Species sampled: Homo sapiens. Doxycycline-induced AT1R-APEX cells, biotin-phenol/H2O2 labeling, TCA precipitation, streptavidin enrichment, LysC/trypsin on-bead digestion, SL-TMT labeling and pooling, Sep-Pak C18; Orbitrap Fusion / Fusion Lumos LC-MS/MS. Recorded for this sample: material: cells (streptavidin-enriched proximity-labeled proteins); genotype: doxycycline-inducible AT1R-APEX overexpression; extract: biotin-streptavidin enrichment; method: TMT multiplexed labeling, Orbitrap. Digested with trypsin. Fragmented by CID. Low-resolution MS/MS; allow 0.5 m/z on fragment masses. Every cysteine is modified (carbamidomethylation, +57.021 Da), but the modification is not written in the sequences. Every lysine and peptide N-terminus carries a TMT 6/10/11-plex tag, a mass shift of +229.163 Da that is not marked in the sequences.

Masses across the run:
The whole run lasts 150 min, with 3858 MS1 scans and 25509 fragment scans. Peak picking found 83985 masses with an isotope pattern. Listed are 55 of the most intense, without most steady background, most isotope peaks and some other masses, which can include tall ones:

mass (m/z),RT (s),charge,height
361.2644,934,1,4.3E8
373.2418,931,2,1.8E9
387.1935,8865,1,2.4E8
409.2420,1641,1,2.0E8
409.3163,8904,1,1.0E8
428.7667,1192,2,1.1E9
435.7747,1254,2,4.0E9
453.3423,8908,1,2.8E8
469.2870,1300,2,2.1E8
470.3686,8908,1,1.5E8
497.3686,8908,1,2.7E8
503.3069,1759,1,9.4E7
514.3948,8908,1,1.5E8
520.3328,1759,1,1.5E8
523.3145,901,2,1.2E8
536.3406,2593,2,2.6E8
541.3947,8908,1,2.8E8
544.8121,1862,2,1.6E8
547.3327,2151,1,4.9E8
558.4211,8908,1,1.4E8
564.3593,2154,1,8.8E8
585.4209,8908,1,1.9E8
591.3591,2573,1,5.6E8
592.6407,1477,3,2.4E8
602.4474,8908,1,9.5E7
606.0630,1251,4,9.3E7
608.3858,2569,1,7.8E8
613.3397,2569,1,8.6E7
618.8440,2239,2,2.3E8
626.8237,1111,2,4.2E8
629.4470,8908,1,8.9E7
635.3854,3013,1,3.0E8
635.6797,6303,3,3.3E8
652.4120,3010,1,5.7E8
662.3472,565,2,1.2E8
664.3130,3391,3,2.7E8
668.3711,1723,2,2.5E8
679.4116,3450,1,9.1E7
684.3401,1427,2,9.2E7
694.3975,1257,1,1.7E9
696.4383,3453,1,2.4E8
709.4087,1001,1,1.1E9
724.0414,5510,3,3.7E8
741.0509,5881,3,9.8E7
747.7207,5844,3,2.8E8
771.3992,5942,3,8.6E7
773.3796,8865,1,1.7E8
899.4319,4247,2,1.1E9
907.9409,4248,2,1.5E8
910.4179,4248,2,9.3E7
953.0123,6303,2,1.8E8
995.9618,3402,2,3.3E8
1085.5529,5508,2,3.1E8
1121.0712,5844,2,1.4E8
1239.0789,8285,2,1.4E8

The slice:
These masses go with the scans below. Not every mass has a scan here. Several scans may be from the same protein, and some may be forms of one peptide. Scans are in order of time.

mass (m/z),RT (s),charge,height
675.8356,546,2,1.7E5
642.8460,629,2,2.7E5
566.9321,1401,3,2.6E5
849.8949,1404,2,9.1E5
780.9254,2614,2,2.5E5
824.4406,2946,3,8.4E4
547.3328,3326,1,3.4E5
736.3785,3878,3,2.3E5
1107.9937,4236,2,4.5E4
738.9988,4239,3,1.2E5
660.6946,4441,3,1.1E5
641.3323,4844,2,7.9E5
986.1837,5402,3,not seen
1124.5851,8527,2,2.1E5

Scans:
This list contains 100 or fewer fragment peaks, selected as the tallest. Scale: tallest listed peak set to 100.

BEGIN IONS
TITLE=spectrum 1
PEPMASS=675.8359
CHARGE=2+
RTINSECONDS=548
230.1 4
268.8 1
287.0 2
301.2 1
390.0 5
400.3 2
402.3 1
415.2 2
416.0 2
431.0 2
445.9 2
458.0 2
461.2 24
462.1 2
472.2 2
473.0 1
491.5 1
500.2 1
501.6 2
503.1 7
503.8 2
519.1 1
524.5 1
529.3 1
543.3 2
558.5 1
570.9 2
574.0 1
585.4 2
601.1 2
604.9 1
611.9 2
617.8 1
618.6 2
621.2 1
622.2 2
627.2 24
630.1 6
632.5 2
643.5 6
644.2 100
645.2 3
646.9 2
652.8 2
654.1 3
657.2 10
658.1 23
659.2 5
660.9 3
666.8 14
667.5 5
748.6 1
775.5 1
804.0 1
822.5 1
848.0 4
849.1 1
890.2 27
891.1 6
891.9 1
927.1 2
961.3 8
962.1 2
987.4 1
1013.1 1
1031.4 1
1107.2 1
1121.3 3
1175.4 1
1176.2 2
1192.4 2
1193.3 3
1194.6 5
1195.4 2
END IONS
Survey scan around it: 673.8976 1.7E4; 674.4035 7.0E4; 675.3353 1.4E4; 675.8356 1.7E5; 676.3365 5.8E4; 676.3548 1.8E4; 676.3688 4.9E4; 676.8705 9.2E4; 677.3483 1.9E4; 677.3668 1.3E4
Possible sequences:
1) CIASNDAGSAR, probability 99%
Marked peaks: 461.2 (y5), 462.1 (y5 13C), 503.1 (b2), 644.2 (b4-NH3), 645.2 (b4-NH3 13C), 666.8 (precursor-H2O²⁺), 890.2 (b6), 891.1 (b6 13C), 961.3 (y10 or b7)

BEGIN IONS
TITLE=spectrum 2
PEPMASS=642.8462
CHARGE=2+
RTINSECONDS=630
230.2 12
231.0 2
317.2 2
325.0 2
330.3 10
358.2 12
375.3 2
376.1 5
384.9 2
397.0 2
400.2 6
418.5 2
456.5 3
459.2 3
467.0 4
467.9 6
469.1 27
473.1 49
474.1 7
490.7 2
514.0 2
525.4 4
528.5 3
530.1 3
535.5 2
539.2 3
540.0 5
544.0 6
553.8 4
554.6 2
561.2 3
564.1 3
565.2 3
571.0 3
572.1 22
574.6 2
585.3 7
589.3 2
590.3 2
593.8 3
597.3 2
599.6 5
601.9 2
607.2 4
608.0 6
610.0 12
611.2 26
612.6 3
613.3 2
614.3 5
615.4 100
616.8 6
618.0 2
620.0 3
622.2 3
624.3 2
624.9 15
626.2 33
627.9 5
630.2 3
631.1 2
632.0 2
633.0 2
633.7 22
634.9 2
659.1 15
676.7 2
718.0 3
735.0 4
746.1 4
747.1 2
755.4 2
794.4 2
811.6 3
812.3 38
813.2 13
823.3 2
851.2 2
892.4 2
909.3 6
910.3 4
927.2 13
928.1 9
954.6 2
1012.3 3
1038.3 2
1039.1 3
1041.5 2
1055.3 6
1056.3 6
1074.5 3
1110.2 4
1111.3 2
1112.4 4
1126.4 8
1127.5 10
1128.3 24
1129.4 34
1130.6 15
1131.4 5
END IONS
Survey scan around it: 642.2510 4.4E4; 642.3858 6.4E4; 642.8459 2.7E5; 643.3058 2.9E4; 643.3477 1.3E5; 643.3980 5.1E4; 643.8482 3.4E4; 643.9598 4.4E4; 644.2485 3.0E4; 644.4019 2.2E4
Possible sequences:
1) QDGESYK, probability 99%
Marked peaks: 358.2 (b1 or y1-H2O), 376.1 (y1), 473.1 (b2), 474.1 (b2 13C), 530.1 (b3), 539.2 (y2), 626.2 (y3), 633.7 (precursor-H2O²⁺), 659.1 (b4), 812.3 (y5), 813.2 (y5 13C), 927.2 (y6), 928.1 (y6 13C)

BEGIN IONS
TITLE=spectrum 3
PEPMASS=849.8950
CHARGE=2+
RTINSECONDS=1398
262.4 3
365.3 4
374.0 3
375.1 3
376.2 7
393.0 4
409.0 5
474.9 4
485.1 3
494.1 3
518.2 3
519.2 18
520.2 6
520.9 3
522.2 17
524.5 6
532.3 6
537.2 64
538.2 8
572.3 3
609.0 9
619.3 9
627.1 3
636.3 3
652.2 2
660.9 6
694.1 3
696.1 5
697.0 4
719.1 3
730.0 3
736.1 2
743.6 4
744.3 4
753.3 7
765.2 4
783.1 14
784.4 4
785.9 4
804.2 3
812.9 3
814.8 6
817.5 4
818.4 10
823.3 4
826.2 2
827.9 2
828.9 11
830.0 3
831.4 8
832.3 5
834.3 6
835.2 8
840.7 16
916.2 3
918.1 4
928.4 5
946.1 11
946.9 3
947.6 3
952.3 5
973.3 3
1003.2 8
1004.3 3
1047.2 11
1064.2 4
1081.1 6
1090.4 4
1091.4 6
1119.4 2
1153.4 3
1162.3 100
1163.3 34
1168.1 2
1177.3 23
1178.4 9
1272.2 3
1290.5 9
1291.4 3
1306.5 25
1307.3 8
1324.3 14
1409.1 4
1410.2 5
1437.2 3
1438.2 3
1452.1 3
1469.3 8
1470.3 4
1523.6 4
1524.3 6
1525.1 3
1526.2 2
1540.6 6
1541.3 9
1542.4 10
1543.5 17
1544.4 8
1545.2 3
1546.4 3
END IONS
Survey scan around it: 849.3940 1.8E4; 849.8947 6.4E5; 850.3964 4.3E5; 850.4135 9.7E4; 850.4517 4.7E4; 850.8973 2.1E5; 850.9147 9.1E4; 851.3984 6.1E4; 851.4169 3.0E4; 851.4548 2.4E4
Possible sequences:
1) YESSSYTDQFSR, probability 99%
Marked peaks: 393.0 (b1), 409.0 (y3), 494.1 (a2), 519.2 (y4-H2O), 522.2 (b2), 537.2 (y4), 538.2 (y4 13C), 609.0 (b3), 652.2 (y5), 696.1 (b4), 736.1 (y6-NH3), 753.3 (y6), 765.2 (b5-H2O), 783.1 (b5), 840.7 (precursor-H2O²⁺), 916.2 (y7), 928.4 (b6-H2O), 946.1 (b6), 1003.2 (y8), 1004.3 (y8 13C), 1047.2 (b7), 1090.4 (y9), 1162.3 (b8), 1163.3 (b8 13C), 1177.3 (y10), 1178.4 (y10 13C), 1290.5 (b9), 1291.4 (b9 13C), 1306.5 (y11), 1307.3 (y11 13C)

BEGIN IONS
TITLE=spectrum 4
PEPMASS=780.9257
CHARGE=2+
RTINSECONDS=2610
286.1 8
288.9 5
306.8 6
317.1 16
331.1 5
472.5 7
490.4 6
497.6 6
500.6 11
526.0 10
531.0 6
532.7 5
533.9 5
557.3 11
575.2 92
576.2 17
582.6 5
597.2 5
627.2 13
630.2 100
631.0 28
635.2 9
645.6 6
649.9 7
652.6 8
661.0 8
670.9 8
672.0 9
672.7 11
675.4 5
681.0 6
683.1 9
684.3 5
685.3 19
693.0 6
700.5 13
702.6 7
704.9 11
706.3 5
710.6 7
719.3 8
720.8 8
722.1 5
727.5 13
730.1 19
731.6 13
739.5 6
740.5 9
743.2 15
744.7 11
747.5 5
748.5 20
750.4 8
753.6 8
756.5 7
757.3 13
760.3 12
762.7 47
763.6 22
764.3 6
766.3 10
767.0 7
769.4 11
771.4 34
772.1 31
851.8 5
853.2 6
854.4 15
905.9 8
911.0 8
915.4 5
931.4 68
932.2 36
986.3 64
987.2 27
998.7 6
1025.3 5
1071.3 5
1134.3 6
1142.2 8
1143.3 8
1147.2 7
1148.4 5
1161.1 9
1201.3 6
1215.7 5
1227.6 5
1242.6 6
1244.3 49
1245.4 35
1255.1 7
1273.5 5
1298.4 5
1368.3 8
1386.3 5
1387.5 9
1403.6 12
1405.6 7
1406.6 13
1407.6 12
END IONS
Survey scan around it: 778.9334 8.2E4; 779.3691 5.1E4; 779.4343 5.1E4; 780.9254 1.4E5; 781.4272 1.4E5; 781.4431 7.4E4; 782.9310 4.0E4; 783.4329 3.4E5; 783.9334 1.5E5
Possible sequences:
1) SPTDIQDSSIIR, probability 99%
Marked peaks: 317.1 (b1), 575.2 (y5), 576.2 (y5 13C), 630.2 (b4), 631.0 (b4 13C), 743.2 (b5), 771.4 (precursor-H2O²⁺), 854.4 (b6-NH3), 931.4 (y8), 932.2 (y8 13C), 986.3 (b7), 987.2 (b7 13C), 1143.3 (b9-NH3), 1273.5 (b10)

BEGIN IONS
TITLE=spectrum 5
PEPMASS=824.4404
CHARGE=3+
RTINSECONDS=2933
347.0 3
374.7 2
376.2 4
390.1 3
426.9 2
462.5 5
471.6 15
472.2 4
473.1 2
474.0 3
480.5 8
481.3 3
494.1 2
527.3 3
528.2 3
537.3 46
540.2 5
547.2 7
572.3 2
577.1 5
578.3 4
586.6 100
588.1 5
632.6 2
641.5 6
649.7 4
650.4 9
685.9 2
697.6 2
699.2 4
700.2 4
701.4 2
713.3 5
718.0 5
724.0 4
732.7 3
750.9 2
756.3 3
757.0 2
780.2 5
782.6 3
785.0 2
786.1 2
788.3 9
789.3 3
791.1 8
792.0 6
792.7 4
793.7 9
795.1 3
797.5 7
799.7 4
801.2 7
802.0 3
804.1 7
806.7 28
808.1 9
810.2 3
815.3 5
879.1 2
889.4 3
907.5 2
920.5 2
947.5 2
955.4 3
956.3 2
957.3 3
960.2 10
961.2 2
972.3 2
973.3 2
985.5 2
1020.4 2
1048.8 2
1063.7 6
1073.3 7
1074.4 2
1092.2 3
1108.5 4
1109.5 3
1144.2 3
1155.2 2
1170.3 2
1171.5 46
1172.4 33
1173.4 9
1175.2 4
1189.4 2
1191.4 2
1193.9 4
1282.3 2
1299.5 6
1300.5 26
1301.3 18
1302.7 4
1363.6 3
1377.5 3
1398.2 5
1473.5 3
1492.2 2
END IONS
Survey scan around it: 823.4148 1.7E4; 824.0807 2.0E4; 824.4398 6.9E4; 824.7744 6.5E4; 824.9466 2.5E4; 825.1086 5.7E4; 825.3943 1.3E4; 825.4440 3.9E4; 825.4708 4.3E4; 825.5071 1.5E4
Possible sequences:
1) TESPSASALVQPPANTEEGK, probability 99%
Marked peaks: 537.3 (b9²⁺ or y8²⁺), 547.2 (b3), 586.6 (b10²⁺), 650.4 (y10²⁺), 756.3 (y12²⁺), 960.2 (b8), 961.2 (b8 13C), 1073.3 (b9), 1171.5 (y9), 1299.5 (y10), 1300.5 (b11), 1301.3 (b11 13C)

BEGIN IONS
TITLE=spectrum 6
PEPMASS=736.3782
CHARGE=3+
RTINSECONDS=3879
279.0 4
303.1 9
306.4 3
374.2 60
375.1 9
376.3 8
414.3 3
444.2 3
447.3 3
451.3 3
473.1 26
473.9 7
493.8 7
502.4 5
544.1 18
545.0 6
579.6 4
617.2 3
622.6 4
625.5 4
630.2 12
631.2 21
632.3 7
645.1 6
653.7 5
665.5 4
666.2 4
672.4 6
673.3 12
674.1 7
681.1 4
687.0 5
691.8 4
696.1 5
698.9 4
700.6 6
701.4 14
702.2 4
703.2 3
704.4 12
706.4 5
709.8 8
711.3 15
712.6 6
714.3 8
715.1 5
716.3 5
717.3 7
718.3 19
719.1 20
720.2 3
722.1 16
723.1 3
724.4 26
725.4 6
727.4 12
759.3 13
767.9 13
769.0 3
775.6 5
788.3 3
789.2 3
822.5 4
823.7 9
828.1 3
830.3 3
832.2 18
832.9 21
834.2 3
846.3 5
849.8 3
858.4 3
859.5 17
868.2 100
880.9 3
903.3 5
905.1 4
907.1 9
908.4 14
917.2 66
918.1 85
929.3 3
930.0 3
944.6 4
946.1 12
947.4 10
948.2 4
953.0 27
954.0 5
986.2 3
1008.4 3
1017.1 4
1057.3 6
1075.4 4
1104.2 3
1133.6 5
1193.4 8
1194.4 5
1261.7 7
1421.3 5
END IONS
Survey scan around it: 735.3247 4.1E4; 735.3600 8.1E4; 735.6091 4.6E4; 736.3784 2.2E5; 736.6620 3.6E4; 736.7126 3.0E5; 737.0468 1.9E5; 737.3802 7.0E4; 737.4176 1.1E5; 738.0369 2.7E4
Possible sequences:
1) TLSVESTGQECLEAVAQR, probability 99%
Marked peaks: 303.1 (y2 or a1), 374.2 (y3), 375.1 (y3 13C), 444.2 (b2), 473.1 (y4), 473.9 (y4 13C), 544.1 (y5), 545.0 (y5 13C), 630.2 (b4), 631.2 (b10²⁺ or y11²⁺), 673.3 (y6), 681.1 (y12²⁺), 711.3 (b11²⁺), 759.3 (b5), 767.9 (b12²⁺), 832.2 (b13²⁺), 846.3 (b6), 868.2 (b14²⁺), 908.4 (b15-H2O²⁺), 917.2 (b15²⁺), 946.1 (y8), 947.4 (b7), 948.2 (b7 13C), 953.0 (b16²⁺), 1075.4 (y9)

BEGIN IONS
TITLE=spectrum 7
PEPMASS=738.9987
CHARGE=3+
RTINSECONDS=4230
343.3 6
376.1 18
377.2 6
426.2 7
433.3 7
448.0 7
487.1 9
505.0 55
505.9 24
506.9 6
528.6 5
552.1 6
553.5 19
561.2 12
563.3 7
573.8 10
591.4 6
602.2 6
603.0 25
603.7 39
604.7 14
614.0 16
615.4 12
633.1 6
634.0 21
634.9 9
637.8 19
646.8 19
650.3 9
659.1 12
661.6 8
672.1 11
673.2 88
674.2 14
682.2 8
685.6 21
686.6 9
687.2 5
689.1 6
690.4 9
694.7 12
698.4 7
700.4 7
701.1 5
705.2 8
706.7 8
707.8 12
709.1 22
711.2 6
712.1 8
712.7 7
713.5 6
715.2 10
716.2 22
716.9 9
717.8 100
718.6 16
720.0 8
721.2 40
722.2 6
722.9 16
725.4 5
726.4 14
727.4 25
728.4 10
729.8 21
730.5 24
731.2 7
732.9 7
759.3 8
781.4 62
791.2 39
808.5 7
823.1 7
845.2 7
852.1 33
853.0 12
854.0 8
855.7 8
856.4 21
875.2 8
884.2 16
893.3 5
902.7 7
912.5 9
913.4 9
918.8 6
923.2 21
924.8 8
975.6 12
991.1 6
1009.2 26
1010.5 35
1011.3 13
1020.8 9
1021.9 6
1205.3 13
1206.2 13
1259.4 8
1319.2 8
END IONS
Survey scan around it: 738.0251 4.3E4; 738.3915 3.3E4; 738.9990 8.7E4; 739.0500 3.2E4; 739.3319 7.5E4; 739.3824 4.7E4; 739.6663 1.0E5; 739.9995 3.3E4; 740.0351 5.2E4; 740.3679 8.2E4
Possible sequences:
1) GEASCCDPVSAAFEGCLR, probability 99%
Marked peaks: 448.0 (y3), 487.1 (b3), 505.0 (y4), 505.9 (y4 13C), 603.0 (b9²⁺), 603.7 (y11²⁺), 634.0 (y5), 634.9 (y5 13C), 637.8 (b10-H2O²⁺), 646.8 (b10²⁺), 673.2 (b11-H2O²⁺), 682.2 (b11²⁺), 716.2 (b5-H2O), 717.8 (b12²⁺), 781.4 (y6), 791.2 (b13²⁺), 852.1 (y7), 853.0 (y7 13C), 855.7 (b14²⁺ or y15-H2O²⁺), 884.2 (b15²⁺), 923.2 (y8), 991.1 (b7-H2O), 1009.2 (b7), 1010.5 (y9), 1011.3 (y9 13C), 1020.8 (b17²⁺), 1205.3 (b9), 1206.2 (b9 13C)

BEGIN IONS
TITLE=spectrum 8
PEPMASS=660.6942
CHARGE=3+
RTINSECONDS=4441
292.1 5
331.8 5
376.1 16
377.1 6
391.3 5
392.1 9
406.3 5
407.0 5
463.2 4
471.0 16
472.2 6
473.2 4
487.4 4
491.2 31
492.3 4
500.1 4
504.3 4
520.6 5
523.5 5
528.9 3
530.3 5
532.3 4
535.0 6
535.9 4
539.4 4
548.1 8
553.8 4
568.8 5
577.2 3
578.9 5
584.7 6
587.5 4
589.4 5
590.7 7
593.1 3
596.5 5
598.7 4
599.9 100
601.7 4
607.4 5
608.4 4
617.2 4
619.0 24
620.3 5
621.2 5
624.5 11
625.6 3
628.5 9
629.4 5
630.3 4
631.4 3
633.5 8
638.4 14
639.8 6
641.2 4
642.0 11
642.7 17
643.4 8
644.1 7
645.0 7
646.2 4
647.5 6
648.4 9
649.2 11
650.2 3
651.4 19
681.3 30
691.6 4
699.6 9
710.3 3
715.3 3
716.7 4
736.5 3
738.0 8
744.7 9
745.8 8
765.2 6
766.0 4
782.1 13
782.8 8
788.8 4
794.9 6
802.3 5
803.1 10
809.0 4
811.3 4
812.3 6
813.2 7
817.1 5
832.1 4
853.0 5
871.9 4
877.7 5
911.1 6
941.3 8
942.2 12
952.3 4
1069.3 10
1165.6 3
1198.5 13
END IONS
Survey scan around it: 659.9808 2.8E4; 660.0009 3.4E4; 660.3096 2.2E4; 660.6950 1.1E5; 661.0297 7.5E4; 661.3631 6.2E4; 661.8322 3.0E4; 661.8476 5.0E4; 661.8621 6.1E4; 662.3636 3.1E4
Possible sequences:
1) LQVELEQEYQDK, probability 99%
Marked peaks: 376.1 (y1), 377.1 (y1 13C), 471.0 (b2 or b6²⁺), 491.2 (y2), 492.3 (y2 13C), 599.9 (b8²⁺), 619.0 (y3), 681.3 (b9²⁺), 782.1 (y4), 803.1 (b11²⁺), 812.3 (b5), 941.3 (b6), 1069.3 (b7), 1198.5 (b8)

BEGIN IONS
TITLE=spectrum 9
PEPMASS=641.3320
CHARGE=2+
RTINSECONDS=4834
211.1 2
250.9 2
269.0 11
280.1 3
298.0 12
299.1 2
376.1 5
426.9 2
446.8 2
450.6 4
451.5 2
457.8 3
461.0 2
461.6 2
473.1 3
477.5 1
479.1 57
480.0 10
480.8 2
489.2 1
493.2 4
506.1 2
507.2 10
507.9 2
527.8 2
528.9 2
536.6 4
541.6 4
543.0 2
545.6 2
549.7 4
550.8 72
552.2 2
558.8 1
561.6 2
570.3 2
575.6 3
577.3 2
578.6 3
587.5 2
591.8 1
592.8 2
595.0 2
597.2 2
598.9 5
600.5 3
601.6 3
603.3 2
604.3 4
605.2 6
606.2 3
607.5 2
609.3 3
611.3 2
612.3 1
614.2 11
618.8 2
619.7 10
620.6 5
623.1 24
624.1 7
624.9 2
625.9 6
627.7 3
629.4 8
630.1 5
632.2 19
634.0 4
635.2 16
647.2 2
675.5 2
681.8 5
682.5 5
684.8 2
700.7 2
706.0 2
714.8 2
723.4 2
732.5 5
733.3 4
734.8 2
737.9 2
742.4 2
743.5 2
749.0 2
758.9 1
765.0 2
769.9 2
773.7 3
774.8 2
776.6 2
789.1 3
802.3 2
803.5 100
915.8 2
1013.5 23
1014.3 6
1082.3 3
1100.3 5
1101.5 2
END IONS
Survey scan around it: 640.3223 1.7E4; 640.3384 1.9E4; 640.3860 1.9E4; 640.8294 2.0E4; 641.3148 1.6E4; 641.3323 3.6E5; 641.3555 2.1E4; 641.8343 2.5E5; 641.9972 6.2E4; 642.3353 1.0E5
Possible sequences:
1) FEEPAPLSY, probability 99%
Marked peaks: 269.0 (y2), 479.1 (y4), 480.0 (y4 13C), 632.2 (precursor-H2O²⁺), 635.2 (b3), 647.2 (y6), 803.5 (b5), 1013.5 (b7), 1014.3 (b7 13C), 1100.3 (b8), 1101.5 (b8 13C)

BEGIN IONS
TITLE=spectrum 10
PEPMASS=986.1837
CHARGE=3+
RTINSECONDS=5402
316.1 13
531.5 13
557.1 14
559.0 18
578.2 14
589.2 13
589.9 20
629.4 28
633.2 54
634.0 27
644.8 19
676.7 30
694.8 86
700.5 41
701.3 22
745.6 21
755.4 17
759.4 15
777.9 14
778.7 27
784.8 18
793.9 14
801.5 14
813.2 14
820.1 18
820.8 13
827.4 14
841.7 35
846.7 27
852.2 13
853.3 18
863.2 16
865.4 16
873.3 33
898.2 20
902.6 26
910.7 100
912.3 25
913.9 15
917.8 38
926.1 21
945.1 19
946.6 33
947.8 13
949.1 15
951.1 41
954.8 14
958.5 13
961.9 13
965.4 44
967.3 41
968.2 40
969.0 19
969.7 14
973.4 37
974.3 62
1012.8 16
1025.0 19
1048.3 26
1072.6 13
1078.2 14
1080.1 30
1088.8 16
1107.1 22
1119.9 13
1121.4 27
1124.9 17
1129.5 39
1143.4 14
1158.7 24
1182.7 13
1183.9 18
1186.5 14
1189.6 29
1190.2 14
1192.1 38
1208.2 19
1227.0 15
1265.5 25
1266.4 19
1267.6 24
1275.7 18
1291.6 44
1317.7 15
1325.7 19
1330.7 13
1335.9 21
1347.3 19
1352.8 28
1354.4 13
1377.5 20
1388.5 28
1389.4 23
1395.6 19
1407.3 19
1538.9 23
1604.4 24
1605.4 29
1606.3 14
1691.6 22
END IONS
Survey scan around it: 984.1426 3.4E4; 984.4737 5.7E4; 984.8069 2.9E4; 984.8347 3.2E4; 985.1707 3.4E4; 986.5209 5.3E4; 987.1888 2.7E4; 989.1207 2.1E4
Possible sequences:
1) ETAIQTEDSAISESPEEPLPNLK, probability 85%
2) anything else, probability 15%
Marked peaks: 531.5 (b3), 694.8 (b11²⁺), 700.5 (y4), 701.3 (y4 13C), 755.4 (b5-NH3), 841.7 (y13²⁺), 846.7 (b14²⁺), 873.3 (b6), 910.7 (y6), 1072.6 (b18²⁺), 1129.5 (b19²⁺), 1186.5 (b9-H2O), 1275.7 (b10), 1291.6 (b22²⁺), 1352.8 (y10)

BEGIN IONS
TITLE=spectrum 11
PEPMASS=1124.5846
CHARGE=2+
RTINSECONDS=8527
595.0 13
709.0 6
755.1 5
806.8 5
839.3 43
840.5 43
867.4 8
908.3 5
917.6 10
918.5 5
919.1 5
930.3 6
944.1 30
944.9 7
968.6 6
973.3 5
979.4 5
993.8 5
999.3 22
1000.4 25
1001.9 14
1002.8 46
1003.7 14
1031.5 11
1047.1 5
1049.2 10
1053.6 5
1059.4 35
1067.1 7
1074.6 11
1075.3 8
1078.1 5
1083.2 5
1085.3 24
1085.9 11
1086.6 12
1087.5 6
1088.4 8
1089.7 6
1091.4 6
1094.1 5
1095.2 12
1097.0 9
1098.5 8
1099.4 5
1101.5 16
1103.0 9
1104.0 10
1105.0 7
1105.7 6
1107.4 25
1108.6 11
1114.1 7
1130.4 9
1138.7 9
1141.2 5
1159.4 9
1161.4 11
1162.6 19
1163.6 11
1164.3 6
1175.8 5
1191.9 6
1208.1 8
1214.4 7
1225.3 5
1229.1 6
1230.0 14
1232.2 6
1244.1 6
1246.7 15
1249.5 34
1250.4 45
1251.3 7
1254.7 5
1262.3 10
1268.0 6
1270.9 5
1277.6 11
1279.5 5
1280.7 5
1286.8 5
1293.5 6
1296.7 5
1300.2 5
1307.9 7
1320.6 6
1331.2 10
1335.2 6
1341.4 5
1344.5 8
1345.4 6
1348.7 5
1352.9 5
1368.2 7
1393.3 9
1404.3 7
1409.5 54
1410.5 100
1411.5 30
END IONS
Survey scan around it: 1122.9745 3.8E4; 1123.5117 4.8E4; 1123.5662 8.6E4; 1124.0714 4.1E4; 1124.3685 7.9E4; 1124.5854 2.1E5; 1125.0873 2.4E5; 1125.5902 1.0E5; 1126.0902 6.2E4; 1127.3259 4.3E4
Possible sequences:
1) EGILSDEIYCPPETAVLL, probability 45%
2) anything else, probability 55%
Marked peaks: 839.3 (y8), 973.3 (b7), 999.3 (y9), 1086.6 (b8), 1087.5 (b8 13C), 1162.6 (y10), 1163.6 (y10 13C), 1249.5 (b9), 1409.5 (b10)

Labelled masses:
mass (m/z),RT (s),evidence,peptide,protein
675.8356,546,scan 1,CIASNDAGSAR,JAM3
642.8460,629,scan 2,QDGESYK,JAM3
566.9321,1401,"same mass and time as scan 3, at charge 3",YESSSYTDQFSR,TJP1
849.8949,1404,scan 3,YESSSYTDQFSR,TJP1
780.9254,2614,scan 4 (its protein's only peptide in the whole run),SPTDIQDSSIIR,RHOBTB3 (rests on one peptide)
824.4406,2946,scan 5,TESPSASALVQPPANTEEGK,COBLL1
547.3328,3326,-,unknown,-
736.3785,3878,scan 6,TLSVESTGQECLEAVAQR,PTPN14
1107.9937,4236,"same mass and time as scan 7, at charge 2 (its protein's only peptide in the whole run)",GEASCCDPVSAAFEGCLR,NPC1 (rests on one peptide)
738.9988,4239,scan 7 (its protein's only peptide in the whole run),GEASCCDPVSAAFEGCLR,NPC1 (rests on one peptide)
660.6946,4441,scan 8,LQVELEQEYQDK,PLCB1
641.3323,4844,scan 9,FEEPAPLSY,TJP1
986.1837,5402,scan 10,ETAIQTEDSAISESPEEPLPNLK,COBLL1
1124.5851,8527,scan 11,EGILSDEIYCPPETAVLL (only a guess),"EZR, if the peptide is right"

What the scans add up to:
- Scans 1 and 2: 2 peptides of Junctional adhesion molecule C (JAM3, Q9BX67). These scans cover residues 219-229 and 277-283 of its 310 residues.
- Scans 3 and 9: 2 peptides of Tight junction protein 1 (TJP1, Q07157). These scans cover residues 1061-1072 and 1132-1140 of its 1748 residues.
- Scans 5 and 10: 2 peptides of Cordon-bleu protein-like 1 (COBLL1, Q53SF7). These scans cover residues 775-797 and 1004-1023 of its 1128 residues.